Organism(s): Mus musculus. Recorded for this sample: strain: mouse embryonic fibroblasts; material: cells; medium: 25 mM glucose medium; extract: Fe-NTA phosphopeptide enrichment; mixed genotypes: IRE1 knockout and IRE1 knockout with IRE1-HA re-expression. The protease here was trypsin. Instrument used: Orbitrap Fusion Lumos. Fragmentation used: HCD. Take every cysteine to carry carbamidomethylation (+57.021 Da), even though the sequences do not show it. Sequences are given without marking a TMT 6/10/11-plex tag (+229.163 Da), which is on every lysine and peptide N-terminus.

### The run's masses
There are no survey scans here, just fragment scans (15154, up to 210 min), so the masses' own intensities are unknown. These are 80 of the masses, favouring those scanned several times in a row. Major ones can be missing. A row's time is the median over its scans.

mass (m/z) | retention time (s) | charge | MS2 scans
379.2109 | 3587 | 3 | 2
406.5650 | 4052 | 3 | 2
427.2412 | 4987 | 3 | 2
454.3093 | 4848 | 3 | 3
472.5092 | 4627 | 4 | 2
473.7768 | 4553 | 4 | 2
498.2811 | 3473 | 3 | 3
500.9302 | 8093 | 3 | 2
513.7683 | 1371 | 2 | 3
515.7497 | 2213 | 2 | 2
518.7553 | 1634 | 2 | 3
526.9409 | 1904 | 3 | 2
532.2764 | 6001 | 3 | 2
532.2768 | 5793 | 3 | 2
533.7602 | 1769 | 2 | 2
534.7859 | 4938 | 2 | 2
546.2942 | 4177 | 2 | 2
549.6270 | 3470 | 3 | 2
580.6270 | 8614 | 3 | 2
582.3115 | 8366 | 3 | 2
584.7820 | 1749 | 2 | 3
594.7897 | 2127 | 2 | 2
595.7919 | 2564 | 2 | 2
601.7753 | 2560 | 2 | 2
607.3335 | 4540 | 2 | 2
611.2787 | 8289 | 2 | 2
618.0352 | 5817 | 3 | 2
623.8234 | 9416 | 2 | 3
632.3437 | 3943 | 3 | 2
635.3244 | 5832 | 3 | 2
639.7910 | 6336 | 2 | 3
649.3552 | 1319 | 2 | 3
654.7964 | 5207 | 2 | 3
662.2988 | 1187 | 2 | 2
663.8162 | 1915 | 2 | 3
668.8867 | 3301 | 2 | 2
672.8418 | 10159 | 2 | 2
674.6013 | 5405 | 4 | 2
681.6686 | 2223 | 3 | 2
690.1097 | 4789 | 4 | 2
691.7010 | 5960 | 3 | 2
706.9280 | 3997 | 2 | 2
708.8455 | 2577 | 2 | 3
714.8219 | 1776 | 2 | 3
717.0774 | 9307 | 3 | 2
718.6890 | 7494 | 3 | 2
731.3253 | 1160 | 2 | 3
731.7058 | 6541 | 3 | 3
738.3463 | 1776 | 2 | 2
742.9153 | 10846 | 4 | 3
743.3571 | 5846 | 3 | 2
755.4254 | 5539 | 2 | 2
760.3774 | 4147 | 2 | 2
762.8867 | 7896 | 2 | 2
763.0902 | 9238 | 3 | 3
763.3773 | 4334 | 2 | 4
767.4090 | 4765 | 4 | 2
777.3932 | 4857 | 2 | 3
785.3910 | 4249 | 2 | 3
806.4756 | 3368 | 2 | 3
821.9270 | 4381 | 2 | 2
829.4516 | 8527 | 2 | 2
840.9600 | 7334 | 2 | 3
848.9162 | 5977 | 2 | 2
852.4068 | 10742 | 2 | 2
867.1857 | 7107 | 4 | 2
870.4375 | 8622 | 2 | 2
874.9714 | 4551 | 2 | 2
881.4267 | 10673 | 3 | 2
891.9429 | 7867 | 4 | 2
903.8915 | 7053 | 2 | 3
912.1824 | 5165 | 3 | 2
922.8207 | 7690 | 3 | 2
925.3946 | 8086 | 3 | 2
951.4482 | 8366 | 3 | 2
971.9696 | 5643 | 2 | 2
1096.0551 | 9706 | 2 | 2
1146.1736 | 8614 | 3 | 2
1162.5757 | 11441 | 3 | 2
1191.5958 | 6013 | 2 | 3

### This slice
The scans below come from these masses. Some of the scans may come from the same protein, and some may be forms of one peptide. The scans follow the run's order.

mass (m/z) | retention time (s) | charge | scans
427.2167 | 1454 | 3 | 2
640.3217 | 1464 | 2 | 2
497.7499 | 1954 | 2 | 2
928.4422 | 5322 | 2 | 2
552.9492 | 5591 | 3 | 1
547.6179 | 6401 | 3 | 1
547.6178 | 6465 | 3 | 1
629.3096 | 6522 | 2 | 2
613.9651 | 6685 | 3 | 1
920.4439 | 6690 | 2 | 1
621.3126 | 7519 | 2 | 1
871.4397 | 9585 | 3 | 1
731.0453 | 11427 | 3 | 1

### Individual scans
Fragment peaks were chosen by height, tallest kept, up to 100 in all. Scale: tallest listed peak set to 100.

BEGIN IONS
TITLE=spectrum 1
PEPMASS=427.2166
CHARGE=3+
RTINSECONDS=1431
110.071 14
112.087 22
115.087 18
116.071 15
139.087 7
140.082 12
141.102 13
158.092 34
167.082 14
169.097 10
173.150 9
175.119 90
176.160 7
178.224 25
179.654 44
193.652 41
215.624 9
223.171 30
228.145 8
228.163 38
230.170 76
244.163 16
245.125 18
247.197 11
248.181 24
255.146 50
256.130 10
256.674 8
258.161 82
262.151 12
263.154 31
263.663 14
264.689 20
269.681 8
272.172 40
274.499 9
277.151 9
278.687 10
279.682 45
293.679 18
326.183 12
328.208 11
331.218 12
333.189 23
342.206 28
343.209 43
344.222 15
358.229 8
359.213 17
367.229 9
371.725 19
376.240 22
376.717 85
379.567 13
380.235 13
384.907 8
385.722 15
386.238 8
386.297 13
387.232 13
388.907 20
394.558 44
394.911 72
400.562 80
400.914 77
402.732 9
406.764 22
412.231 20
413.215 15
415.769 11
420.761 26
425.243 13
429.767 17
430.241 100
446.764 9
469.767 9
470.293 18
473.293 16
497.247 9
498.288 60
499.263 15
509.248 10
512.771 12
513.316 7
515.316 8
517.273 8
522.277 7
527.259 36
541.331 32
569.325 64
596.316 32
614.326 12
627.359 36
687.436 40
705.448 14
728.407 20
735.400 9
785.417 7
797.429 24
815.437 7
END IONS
ID: ERAPS[+79.9663]PASR
Chance of being right: 99%
Fragment annotation: 112.087 (imm R-NH3), 158.092 (y1-NH3), 175.119 (y1), 215.624 (y4++), 230.170 (whole tag), 245.125 (y2-NH3), 256.130 (int. PAS), 258.161 (b2++), 262.151 (y2), 293.679 (b3++), 331.218 (a1), 333.189 (y3), 342.206 (b4++), 359.213 (b1), 376.717 (b5-H3PO4++), 394.558 (parent-H3PO4+++), 412.231 (y4-H2O), 413.215 (y4-NH3), 425.243 (b6-H3PO4++), 430.241 (y4), 498.288 (b2-NH3), 499.263 (y5-H3PO4), 515.316 (b2), 569.325 (b3-NH3), 596.316 (y6-H3PO4)

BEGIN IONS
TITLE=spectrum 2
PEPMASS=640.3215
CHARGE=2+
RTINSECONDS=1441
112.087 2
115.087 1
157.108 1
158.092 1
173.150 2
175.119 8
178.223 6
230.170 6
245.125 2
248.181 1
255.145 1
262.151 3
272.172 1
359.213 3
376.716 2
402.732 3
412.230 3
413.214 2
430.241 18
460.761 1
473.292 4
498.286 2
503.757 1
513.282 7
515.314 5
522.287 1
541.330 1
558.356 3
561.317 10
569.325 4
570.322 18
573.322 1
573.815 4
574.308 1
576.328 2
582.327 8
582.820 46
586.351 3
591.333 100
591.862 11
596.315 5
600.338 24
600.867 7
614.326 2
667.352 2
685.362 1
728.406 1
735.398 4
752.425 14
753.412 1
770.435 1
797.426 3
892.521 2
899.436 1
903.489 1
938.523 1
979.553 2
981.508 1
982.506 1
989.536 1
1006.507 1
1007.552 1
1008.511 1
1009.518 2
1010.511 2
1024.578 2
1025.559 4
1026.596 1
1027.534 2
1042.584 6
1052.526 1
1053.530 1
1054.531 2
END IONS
The same neutral mass as scan 1, in a different charge state and at about the same time. Shared peaks include scan 1's b1, b2, y1, y2 and y4.
ID: ERAPS[+79.9663]PASR
Chance of being right: 99%
Fragment annotation: 112.087 (imm R-NH3), 157.108 (y1-H2O), 158.092 (y1-NH3), 175.119 (y1), 230.170 (whole tag), 245.125 (y2-NH3), 262.151 (y2), 359.213 (b1), 376.716 (b5-H3PO4++), 412.230 (y4-H2O), 413.214 (y4-NH3), 430.241 (y4), 460.761 (b7-H3PO4++), 498.286 (b2-NH3), 515.314 (b2), 558.356 (a3), 569.325 (b3-NH3), 586.351 (b3), 591.333 (parent-H3PO4++), 596.315 (y6-H3PO4), 667.352 (y7-H3PO4), 752.425 (b5-H3PO4), 1007.552 (b8-H3PO4)

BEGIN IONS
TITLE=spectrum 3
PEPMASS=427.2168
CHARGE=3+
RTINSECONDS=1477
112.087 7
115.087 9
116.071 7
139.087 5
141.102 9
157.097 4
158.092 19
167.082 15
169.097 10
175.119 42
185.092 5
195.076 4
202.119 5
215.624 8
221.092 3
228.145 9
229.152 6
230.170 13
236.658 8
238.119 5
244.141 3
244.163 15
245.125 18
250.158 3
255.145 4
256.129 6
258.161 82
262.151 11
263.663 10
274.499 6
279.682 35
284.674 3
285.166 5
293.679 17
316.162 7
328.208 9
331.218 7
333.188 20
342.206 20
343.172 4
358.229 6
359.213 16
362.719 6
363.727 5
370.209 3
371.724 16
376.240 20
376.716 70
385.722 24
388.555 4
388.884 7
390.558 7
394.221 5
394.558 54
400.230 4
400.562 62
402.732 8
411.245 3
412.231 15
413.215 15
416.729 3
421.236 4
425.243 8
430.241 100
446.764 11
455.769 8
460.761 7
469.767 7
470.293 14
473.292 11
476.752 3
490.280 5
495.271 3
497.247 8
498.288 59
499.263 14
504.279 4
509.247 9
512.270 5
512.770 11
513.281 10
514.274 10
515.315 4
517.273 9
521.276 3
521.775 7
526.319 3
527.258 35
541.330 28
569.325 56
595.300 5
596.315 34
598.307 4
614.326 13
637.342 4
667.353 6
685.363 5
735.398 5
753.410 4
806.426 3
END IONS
The same neutral mass as scan 2, in a different charge state. The peaks in common include that scan's b1, b2, y1, y2 and y4.
ID: ERAPS[+79.9663]PASR
Chance of being right: 99%
Fragment annotation: 112.087 (imm R-NH3), 141.102 (int. AP-CO), 158.092 (y1-NH3), 169.097 (int. AP), 175.119 (y1), 215.624 (y4++), 228.145 (int. RA), 230.170 (whole tag), 238.119 (int. PAS-H2O), 244.141 (y2-H2O), 245.125 (y2-NH3), 256.129 (int. PAS), 258.161 (b2++), 262.151 (y2), 284.674 (b3-H2O++), 285.166 (b3-NH3++), 293.679 (b3++), 316.162 (y3-NH3), 331.218 (a1), 333.188 (y3), 342.206 (b4++), 359.213 (b1), 376.716 (b5-H3PO4++), 394.558 (parent-H3PO4+++), 412.231 (y4-H2O), 413.215 (y4-NH3), 425.243 (b6-H3PO4++), 430.241 (y4), 460.761 (b7-H3PO4++), 498.288 (b2-NH3), 499.263 (y5-H3PO4), 504.279 (b8-H3PO4++), 515.315 (b2), 569.325 (b3-NH3), 596.315 (y6-H3PO4), 667.353 (y7-H3PO4)

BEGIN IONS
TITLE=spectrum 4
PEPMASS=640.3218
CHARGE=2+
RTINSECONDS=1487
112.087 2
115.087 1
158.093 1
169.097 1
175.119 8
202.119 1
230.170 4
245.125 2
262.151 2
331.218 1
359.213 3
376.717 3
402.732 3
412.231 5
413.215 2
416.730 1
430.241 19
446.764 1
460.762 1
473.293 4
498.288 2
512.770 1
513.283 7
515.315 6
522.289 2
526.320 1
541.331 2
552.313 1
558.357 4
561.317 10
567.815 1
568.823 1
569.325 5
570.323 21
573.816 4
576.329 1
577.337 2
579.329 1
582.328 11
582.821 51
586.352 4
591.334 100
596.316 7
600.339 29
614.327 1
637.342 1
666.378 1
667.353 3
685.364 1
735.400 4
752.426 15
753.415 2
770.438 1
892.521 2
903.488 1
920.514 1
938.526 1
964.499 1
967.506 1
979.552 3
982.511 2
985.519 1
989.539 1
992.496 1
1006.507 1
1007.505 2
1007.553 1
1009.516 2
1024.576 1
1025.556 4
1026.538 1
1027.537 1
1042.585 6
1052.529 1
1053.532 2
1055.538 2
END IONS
Same neutral mass as scan 3, at another charge and at about the same time. The peaks in common include scan 3's b1, b2, y1, y2 and y4.
ID: ERAPS[+79.9663]PASR
Chance of being right: 99%
Fragment annotation: 112.087 (imm R-NH3), 158.093 (y1-NH3), 169.097 (int. AP), 175.119 (y1), 230.170 (whole tag), 245.125 (y2-NH3), 262.151 (y2), 331.218 (a1), 359.213 (b1), 376.717 (b5-H3PO4++), 412.231 (y4-H2O), 413.215 (y4-NH3), 430.241 (y4), 460.762 (b7-H3PO4++), 498.288 (b2-NH3), 515.315 (b2), 558.357 (a3), 569.325 (b3-NH3), 586.352 (b3), 591.334 (parent-H3PO4++), 596.316 (y6-H3PO4), 666.378 (b4-NH3), 667.353 (y7-H3PO4), 752.426 (b5-H3PO4), 920.514 (b7-H3PO4), 1007.553 (b8-H3PO4)

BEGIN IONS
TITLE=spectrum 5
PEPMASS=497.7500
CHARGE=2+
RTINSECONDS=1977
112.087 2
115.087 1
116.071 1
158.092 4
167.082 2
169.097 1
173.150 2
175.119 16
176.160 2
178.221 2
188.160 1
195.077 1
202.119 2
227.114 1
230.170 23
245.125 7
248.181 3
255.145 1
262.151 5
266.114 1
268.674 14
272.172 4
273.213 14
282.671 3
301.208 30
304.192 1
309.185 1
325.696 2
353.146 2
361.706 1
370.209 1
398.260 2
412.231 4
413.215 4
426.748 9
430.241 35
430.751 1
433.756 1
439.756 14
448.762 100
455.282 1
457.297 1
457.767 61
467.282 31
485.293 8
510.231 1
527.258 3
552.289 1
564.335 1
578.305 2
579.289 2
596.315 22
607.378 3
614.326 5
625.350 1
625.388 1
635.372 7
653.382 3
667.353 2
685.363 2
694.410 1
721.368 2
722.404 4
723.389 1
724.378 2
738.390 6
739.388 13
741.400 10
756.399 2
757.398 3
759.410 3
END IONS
Against scan 1, the neutral mass is about 285.14 Da lighter. The peaks in common include scan 1's y1, y2 and y4.
ID: APS[+79.9663]PASR
Chance of being right: 99%
Fragment annotation: 112.087 (imm R-NH3), 158.092 (y1-NH3), 169.097 (int. PA), 175.119 (y1), 230.170 (whole tag), 245.125 (y2-NH3), 262.151 (y2), 273.213 (a1), 301.208 (b1), 398.260 (b2), 412.231 (y4-H2O), 413.215 (y4-NH3), 430.241 (y4), 448.762 (parent-H3PO4++), 467.282 (b3-H3PO4), 564.335 (b4-H3PO4), 596.315 (y6-H3PO4), 635.372 (b5-H3PO4), 722.404 (b6-H3PO4)

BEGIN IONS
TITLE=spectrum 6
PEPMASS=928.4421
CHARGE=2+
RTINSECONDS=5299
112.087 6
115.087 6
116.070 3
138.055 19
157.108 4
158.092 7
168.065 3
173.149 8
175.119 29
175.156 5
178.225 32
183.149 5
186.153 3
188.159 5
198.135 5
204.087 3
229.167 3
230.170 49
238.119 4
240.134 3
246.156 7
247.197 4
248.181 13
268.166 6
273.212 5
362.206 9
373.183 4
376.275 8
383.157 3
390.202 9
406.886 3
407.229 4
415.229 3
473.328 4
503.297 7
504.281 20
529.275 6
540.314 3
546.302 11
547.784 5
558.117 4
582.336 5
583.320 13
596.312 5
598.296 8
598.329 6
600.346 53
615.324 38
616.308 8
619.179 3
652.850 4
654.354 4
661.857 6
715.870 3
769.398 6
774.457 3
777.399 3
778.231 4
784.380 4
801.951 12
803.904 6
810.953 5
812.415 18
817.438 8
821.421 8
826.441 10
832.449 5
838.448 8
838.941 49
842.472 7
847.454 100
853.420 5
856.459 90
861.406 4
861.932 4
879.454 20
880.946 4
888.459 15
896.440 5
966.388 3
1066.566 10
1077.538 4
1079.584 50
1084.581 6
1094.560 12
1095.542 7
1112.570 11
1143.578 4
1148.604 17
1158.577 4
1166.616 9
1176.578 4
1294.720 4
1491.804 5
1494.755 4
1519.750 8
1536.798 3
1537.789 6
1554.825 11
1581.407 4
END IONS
ID: CRS[+79.9663]PGM[+15.9949]LEPLGSAR
Chance of being right: 99%
Fragment annotation: 112.087 (imm R-NH3), 157.108 (y1-H2O), 158.092 (y1-NH3), 175.119 (y1), 230.170 (whole tag), 246.156 (y2), 268.166 (int. PLG), 362.206 (a1), 373.183 (y4-NH3), 390.202 (b1), 503.297 (y5), 529.275 (b2-NH3), 546.302 (b2), 582.336 (y6-H2O), 583.320 (y6-NH3), 600.346 (y6), 615.324 (b3-H3PO4), 769.398 (b5-H3PO4), 842.472 (y8), 879.454 (parent-H3PO4++), 896.440 (parent-CH4SO++), 1079.584 (y11-CH4SO), 1143.578 (y11)

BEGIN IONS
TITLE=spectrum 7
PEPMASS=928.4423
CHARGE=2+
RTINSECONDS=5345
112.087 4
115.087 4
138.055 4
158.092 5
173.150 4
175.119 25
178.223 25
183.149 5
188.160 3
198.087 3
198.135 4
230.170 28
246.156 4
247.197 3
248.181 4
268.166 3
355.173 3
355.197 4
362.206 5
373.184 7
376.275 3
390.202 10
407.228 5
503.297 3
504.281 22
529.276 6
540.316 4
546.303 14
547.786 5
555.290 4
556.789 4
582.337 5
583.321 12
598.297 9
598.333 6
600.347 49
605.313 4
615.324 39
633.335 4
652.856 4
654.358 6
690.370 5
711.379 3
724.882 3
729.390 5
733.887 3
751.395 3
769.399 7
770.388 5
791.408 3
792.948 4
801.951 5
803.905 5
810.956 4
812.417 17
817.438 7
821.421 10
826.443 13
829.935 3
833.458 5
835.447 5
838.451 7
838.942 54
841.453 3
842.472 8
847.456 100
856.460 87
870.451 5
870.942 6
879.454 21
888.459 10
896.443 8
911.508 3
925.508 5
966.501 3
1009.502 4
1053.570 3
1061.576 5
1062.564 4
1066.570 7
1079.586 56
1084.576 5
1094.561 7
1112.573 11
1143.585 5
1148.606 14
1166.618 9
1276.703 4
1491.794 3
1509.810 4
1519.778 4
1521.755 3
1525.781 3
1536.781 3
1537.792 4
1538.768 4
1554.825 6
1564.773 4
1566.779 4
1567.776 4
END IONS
Same precursor as scan 6. Recurring here: that scan's b1, b2, y1, y2, y5, y6, y8 and y11.
ID: CRS[+79.9663]PGM[+15.9949]LEPLGSAR
Chance of being right: 99%
Fragment annotation: 112.087 (imm R-NH3), 158.092 (y1-NH3), 175.119 (y1), 230.170 (whole tag), 246.156 (y2), 268.166 (int. PLG), 355.197 (int. PLGS), 362.206 (a1), 373.184 (y4-NH3), 390.202 (b1), 503.297 (y5), 529.276 (b2-NH3), 546.303 (b2), 582.337 (y6-H2O), 583.321 (y6-NH3), 600.347 (y6), 615.324 (b3-H3PO4), 711.379 (y7-H2O), 729.390 (y7), 769.399 (b5-H3PO4), 842.472 (y8), 879.454 (parent-H3PO4++), 896.443 (parent-CH4SO++), 925.508 (y9-CH4SO), 1079.586 (y11-CH4SO), 1143.585 (y11)

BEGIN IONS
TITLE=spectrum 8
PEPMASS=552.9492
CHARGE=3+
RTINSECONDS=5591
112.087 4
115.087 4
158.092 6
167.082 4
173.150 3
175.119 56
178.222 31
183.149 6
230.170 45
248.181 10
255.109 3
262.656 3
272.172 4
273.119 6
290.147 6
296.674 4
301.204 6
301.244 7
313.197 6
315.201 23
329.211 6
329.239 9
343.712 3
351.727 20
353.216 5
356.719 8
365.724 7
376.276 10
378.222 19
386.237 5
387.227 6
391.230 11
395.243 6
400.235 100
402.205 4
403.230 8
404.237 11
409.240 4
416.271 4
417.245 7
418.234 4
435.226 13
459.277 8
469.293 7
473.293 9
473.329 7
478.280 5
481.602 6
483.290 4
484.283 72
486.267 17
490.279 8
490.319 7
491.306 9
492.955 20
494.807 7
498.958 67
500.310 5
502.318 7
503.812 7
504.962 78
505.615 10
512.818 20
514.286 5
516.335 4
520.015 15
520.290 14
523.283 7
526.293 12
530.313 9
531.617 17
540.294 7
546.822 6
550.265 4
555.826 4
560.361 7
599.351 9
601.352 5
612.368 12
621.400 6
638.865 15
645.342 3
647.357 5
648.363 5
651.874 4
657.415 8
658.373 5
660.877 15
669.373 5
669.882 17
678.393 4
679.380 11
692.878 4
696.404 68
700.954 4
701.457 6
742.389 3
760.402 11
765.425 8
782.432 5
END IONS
ID: VSGRTS[+79.9663]PLM[+15.9949]LDR
Chance of being right: 90%
Runners-up: VSGRT[+79.9663]SPLM[+15.9949]LDR (prob. 10%)
The doubt is over which residue is modified.
Fragment annotation (top candidate): 112.087 (imm R-NH3), 158.092 (y1-NH3), 175.119 (y1), 230.170 (whole tag), 273.119 (y2-NH3), 290.147 (y2), 301.244 (a1), 315.201 (b4++), 329.239 (b1), 356.719 (b5-H2O++), 365.724 (b5++), 400.235 (b6-H3PO4++), 403.230 (y3), 416.271 (b2), 473.293 (b3), 486.267 (y4-CH4SO), 520.290 (parent-H3PO4+++), 531.617 (parent-CH4SO+++), 550.265 (y4), 599.351 (y5-CH4SO), 612.368 (b4-NH3), 645.342 (y5-H2O), 692.878 (b11-H3PO4++), 696.404 (y6-CH4SO), 742.389 (y6-H2O), 760.402 (y6)

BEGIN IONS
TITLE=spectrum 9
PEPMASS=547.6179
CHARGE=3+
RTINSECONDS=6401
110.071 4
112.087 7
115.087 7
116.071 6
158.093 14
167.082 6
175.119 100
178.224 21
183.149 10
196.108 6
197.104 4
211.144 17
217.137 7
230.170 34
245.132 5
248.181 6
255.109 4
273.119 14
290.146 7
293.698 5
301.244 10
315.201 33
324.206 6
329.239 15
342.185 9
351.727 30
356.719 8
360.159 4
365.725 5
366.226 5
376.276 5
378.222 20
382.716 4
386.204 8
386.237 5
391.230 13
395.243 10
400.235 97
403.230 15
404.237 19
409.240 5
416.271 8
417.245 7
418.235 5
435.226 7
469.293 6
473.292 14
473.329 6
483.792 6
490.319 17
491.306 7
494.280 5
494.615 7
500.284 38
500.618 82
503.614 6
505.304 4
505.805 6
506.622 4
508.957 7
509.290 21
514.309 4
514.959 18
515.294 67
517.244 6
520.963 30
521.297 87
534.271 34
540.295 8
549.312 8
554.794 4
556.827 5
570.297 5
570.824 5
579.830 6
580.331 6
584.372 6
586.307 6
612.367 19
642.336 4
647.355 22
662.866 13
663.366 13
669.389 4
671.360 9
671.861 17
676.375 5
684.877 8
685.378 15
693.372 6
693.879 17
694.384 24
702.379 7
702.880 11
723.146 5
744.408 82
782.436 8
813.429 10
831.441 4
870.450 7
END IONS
Against scan 8, this peptide measures about 15.99 Da lighter. Recurring here: that scan's b1, b2, b3, b4++, b5++, y1, y2 and y3. Shifted by that mass: that scan's y4 to 534.271, y6 to 744.408.
ID: VSGRTS[+79.9663]PLMLDR
Chance of being right: 75%
Runners-up: VSGRT[+79.9663]SPLMLDR (prob. 25%)
The doubt is over which residue is modified.
Fragment annotation (top candidate): 112.087 (imm R-NH3), 158.093 (y1-NH3), 175.119 (y1), 230.170 (whole tag), 273.119 (y2-NH3), 290.146 (y2), 301.244 (a1), 315.201 (b4++), 329.239 (b1), 342.185 (int. PLM), 356.719 (b5-H2O++), 360.159 (int. MLD), 365.725 (b5++), 386.204 (y3-NH3), 400.235 (b6-H3PO4++), 403.230 (y3), 416.271 (b2), 473.292 (b3), 505.304 (b8-H3PO4++), 514.959 (parent-H3PO4+++), 517.244 (y4-NH3), 534.271 (y4), 570.297 (int. PLMLD), 570.824 (b9-H3PO4++), 612.367 (b4-NH3), 647.355 (y5), 684.877 (b11-H3PO4++), 744.408 (y6), 813.429 (y7-H3PO4)

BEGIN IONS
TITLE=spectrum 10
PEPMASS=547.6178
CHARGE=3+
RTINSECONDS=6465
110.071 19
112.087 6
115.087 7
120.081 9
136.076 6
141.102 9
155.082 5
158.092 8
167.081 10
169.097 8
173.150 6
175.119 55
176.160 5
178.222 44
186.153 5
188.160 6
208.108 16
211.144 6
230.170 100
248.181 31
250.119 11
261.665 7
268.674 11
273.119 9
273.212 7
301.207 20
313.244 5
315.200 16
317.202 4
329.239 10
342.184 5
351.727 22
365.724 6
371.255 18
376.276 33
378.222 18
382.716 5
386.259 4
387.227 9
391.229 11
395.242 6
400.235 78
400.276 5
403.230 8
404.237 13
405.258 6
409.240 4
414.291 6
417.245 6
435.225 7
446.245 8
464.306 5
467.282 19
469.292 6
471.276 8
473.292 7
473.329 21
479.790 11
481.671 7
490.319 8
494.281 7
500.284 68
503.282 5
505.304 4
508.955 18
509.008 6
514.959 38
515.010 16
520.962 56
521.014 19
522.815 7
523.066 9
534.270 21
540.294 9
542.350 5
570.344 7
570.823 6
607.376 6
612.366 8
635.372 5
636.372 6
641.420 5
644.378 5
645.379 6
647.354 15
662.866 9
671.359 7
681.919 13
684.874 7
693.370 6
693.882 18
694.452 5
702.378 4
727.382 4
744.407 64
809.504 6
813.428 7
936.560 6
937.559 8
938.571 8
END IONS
Compared with scan 8, the neutral mass is about 15.99 Da lighter. Recurring here: that scan's b1, b3, b4++, b5++, y1 and y3. Moved by the same mass: that scan's y4 to 534.270, y6 to 744.407.
ID: VSGRTS[+79.9663]PLMLDR
Chance of being right: 98%
Fragment annotation: 112.087 (imm R-NH3), 158.092 (y1-NH3), 175.119 (y1), 230.170 (whole tag), 273.119 (y2-NH3), 315.200 (b4++), 329.239 (b1), 342.184 (int. PLM), 365.724 (b5++), 400.235 (b6-H3PO4++), 403.230 (y3), 473.292 (b3), 505.304 (b8-H3PO4++), 514.959 (parent-H3PO4+++), 534.270 (y4), 570.823 (b9-H3PO4++), 612.366 (b4-NH3), 647.354 (y5), 684.874 (b11-H3PO4++), 727.382 (y6-NH3), 744.407 (y6), 813.428 (y7-H3PO4)

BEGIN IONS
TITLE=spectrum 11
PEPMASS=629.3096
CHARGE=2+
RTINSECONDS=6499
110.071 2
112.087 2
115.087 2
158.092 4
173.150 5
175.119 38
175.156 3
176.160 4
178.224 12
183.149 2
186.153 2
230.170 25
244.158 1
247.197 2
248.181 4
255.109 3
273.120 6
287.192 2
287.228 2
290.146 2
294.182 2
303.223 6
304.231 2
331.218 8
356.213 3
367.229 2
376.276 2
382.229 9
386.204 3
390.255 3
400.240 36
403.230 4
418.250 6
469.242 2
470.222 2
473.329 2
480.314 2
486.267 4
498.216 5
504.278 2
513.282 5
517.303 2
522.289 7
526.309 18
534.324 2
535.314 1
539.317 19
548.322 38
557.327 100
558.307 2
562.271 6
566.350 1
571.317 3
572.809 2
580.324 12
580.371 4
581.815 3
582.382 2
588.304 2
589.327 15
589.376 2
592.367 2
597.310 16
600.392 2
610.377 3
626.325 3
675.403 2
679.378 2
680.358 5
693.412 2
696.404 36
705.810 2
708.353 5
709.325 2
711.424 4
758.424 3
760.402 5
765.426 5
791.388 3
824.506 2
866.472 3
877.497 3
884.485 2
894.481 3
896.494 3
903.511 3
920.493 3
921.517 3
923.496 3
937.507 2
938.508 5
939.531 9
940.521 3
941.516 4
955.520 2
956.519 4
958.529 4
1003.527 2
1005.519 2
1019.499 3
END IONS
Compared with scan 8, the neutral mass is about 399.22 Da lighter. Recurring here: scan 8's y1, y2, y3 and y6.
ID: TS[+79.9663]PLM[+15.9949]LDR
Chance of being right: 99%
Fragment annotation: 112.087 (imm R-NH3), 158.092 (y1-NH3), 175.119 (y1), 230.170 (whole tag), 273.120 (y2-NH3), 290.146 (y2), 303.223 (a1), 331.218 (b1), 386.204 (y3-NH3), 400.240 (b2-H3PO4), 403.230 (y3), 470.222 (a2), 486.267 (y4-CH4SO), 498.216 (b2), 580.324 (parent-H3PO4++), 597.310 (parent-CH4SO++), 610.377 (b4-H3PO4), 680.358 (a4), 696.404 (y6-CH4SO), 708.353 (b4), 760.402 (y6), 791.388 (b5-CH4SO), 1019.499 (b7-CH4SO)

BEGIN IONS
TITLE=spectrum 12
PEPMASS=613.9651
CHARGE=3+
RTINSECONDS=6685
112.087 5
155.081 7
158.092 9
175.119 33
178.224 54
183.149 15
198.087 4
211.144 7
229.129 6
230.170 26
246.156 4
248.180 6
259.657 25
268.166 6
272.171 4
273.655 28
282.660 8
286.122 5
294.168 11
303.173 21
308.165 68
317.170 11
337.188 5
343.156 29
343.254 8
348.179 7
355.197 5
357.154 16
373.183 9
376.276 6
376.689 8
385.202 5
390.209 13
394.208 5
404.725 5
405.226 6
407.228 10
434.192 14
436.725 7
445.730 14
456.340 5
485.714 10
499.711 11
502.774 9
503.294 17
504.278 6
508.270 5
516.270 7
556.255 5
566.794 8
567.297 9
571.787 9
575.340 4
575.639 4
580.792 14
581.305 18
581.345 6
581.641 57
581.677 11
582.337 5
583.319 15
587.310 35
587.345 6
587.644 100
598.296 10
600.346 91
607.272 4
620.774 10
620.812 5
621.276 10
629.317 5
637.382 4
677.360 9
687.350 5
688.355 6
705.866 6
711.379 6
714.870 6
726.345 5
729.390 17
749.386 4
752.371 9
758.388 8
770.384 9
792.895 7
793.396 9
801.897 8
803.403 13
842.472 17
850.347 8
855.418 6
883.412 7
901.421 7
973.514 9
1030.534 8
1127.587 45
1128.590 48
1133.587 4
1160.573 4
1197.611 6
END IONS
Compared with scan 6, this peptide measures about 16.00 Da lighter. The peaks in common include that scan's y1, y2, y5, y6 and y8. Shifted by that mass: scan 6's y11 to 1127.587.
ID: CRS[+79.9663]PGMLEPLGSAR
Chance of being right: 99%
Fragment annotation: 112.087 (imm R-NH3), 158.092 (y1-NH3), 175.119 (y1), 229.129 (y2-NH3), 230.170 (whole tag), 246.156 (y2), 268.166 (int. PLG), 273.655 (b2++), 286.122 (int. PGM), 308.165 (b3-H3PO4++), 355.197 (int. PLGS), 357.154 (b3++), 373.183 (y4-NH3), 385.202 (b5-H3PO4++), 390.209 (y4), 434.192 (b5++), 499.711 (b6++), 503.294 (y5), 556.255 (b7++), 571.787 (b8-H3PO4++), 581.305 (parent-H3PO4+++), 582.337 (y6-H2O), 583.319 (y6-NH3), 600.346 (y6), 620.774 (b8++), 621.276 (b8++ isotope), 711.379 (y7-H2O), 729.390 (y7), 842.472 (y8), 850.347 (b5-NH3), 973.514 (y9), 1030.534 (y10), 1127.587 (y11), 1128.590 (y11 isotope)

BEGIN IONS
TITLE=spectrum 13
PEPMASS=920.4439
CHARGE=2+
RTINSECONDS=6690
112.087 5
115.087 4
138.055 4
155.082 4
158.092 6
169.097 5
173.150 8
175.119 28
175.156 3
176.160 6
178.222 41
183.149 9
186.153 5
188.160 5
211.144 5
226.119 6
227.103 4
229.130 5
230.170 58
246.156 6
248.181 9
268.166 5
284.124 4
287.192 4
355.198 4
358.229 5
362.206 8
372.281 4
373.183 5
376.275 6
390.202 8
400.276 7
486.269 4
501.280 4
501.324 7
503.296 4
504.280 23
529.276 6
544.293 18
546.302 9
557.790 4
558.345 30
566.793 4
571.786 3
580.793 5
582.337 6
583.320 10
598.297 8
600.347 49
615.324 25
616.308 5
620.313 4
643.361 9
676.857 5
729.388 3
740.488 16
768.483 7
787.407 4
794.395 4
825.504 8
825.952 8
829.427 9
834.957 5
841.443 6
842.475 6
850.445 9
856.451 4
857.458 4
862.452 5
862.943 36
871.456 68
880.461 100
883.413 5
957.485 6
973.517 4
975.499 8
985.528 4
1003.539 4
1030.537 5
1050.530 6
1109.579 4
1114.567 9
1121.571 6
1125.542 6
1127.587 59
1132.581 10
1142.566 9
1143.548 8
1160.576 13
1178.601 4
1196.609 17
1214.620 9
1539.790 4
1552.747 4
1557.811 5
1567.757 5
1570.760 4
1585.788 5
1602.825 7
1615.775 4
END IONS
The same neutral mass as scan 12, at another charge and at about the same time. The peaks in common include scan 12's y2, y5, y6, y7, y8, y9, y10 and y11.
ID: CRS[+79.9663]PGMLEPLGSAR
Chance of being right: 99%
Fragment annotation: 112.087 (imm R-NH3), 158.092 (y1-NH3), 175.119 (y1), 229.130 (y2-NH3), 230.170 (whole tag), 246.156 (y2), 268.166 (int. PLG), 355.198 (int. PLGS), 362.206 (a1), 373.183 (y4-NH3), 390.202 (b1), 486.269 (y5-NH3), 503.296 (y5), 529.276 (b2-NH3), 546.302 (b2), 571.786 (b8-H3PO4++), 582.337 (y6-H2O), 583.320 (y6-NH3), 600.347 (y6), 615.324 (b3-H3PO4), 620.313 (b9-H3PO4++), 676.857 (b10-H3PO4++), 729.388 (y7), 842.475 (y8), 871.456 (parent-H3PO4++), 973.517 (y9), 1030.537 (y10), 1109.579 (y11-H2O), 1127.587 (y11), 1142.566 (b8-H3PO4), 1196.609 (y12-H3PO4)

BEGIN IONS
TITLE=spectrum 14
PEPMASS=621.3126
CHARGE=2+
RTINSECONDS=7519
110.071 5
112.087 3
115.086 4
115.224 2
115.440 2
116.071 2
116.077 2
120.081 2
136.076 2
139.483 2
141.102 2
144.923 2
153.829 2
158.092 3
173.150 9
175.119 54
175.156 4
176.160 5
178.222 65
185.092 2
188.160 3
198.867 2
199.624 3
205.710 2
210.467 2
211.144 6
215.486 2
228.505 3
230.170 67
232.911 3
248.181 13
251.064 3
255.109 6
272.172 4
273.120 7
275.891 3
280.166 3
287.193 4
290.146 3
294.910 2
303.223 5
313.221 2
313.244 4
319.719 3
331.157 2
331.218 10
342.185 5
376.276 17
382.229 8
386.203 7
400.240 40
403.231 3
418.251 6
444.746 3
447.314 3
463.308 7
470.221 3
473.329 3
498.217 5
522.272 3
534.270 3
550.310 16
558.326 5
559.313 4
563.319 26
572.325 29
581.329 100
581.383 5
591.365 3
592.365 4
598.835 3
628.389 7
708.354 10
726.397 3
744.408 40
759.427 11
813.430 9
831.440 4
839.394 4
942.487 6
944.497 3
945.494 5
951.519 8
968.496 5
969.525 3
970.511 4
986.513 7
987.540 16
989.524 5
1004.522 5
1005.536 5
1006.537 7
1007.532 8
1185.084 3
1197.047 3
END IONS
Relative to scan 11, the neutral mass is about 15.99 Da lighter. Recurring here: that scan's b1, b2, b4, y1, y2 and y3. Moved by the same mass: that scan's y6 to 744.408.
ID: TS[+79.9663]PLMLDR
Chance of being right: 98%
Fragment annotation: 112.087 (imm R-NH3), 158.092 (y1-NH3), 175.119 (y1), 230.170 (whole tag), 273.120 (y2-NH3), 290.146 (y2), 303.223 (a1), 331.218 (b1), 342.185 (int. PLM), 386.203 (y3-NH3), 400.240 (b2-H3PO4), 403.231 (y3), 470.221 (a2), 498.217 (b2), 534.270 (y4), 572.325 (parent-H3PO4++), 708.354 (b4), 726.397 (y6-H2O), 744.408 (y6), 813.430 (y7-H3PO4), 839.394 (b5), 969.525 (b7-H3PO4)

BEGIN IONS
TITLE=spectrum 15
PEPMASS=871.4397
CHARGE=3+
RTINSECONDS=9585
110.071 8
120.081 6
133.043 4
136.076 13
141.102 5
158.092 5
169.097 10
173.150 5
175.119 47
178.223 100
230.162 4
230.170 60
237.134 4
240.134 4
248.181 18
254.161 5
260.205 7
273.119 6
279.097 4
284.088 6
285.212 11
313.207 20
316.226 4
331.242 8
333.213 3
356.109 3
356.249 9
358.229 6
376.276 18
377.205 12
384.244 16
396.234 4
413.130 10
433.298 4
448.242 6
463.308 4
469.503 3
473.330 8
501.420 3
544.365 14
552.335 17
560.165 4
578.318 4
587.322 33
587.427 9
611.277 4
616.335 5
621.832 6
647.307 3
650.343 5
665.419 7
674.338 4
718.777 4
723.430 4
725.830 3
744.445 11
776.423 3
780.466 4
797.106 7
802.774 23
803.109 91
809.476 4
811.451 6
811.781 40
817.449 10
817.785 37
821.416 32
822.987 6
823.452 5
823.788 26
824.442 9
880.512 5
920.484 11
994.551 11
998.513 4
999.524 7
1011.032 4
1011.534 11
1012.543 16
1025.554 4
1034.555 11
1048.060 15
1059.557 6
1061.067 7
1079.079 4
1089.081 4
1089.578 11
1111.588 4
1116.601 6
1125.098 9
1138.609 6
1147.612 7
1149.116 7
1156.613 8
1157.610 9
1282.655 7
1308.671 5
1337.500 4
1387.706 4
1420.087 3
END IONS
ID: M[+15.9949]APALSGANLTS[+79.9663]PRVPLSAYDR
Chance of being right: 75%
Runners-up: M[+15.9949]APALS[+79.9663]GANLTSPRVPLSAYDR (prob. 15%)
The doubt is over which residue is modified.
Fragment annotation (top candidate): 136.076 (imm Y), 158.092 (y1-NH3), 175.119 (y1), 230.170 (whole tag), 273.119 (y2-NH3), 377.205 (b1), 384.244 (b2-CH4SO), 448.242 (b2), 552.335 (b4-CH4SO), 578.318 (y10-H2O++), 587.322 (y10++), 611.277 (y5), 616.335 (b4), 621.832 (y11-H3PO4++), 665.419 (b5-CH4SO), 809.476 (b7-CH4SO), 821.416 (y7), 880.512 (b8-CH4SO), 920.484 (y8), 994.551 (b9-CH4SO), 1059.557 (y9-NH3), 1156.613 (y10-NH3), 1157.610 (y10-NH3 isotope)

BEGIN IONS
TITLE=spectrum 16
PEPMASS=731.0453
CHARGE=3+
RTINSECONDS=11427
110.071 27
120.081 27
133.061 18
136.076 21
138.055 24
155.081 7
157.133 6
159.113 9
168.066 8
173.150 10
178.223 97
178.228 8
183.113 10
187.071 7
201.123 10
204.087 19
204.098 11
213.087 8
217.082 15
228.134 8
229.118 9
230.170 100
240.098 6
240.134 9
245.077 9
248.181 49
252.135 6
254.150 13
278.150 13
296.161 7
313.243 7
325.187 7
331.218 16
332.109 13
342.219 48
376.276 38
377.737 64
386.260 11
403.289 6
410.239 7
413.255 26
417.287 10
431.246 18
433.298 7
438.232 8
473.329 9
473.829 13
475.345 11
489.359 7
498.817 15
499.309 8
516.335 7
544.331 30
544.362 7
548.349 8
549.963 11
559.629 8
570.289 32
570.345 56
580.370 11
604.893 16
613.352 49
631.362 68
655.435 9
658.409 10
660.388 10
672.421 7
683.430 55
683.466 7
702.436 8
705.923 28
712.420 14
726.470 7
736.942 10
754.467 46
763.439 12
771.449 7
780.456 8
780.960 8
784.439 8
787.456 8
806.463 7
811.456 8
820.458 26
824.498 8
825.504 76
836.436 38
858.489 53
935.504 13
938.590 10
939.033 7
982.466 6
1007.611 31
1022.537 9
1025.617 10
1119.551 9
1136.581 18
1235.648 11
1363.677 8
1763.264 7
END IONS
ID: TPAALAALSLTGSGT[+79.9663]PPTAAN
Chance of being right: 75%
Runners-up: TPAALAALSLT[+79.9663]GSGTPPTAAN (prob. 10%); TPAALAALSLTGS[+79.9663]GTPPTAAN (prob. 10%)
The doubt is over which residue is modified.
Fragment annotation (top candidate): 133.061 (y1), 187.071 (y2-NH3), 204.098 (y2), 230.170 (whole tag), 240.134 (int. PAA), 278.150 (int. PPT-H2O), 296.161 (int. PPT), 331.218 (b1), 438.232 (int. PPTAA), 499.309 (b3), 570.289 (y6), 570.345 (b4), 655.435 (a5), 683.430 (b5), 726.470 (a6), 754.467 (b6), 825.504 (b7), 938.590 (b8), 1007.611 (b9-H2O), 1025.617 (b9)

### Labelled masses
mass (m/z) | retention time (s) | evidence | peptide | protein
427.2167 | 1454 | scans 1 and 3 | ERAPS[+79.9663]PASR | Srrm2
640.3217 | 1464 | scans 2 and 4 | ERAPS[+79.9663]PASR | Srrm2
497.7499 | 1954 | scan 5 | APS[+79.9663]PASR | Srrm2
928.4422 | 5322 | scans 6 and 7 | CRS[+79.9663]PGM[+15.9949]LEPLGSAR | Srrm2
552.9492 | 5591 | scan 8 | VSGRTS[+79.9663]PLM[+15.9949]LDR (site uncertain) | Srrm2
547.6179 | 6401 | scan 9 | VSGRTS[+79.9663]PLMLDR (site uncertain) | Srrm2
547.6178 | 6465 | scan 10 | VSGRTS[+79.9663]PLMLDR | Srrm2
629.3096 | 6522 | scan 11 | TS[+79.9663]PLM[+15.9949]LDR | Srrm2
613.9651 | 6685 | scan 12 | CRS[+79.9663]PGMLEPLGSAR | Srrm2
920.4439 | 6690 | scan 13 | CRS[+79.9663]PGMLEPLGSAR | Srrm2
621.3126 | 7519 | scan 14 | TS[+79.9663]PLMLDR | Srrm2
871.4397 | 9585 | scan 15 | M[+15.9949]APALSGANLTS[+79.9663]PRVPLSAYDR (site uncertain) | Srrm2
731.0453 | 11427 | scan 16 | TPAALAALSLTGSGT[+79.9663]PPTAAN (site uncertain) | Srrm2

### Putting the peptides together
- Scans 1, 2, 3, 4, 5, 6, 7, 8, 9, 10, 11, 12, 13, 14, 15 and 16: 7 peptides of Serine/arginine repetitive matrix protein 2 (Srrm2, Q8BTI8). These scans cover residues 2082-2095, 2254-2274, 2324-2357 and 2377-2385 of its 2703 residues.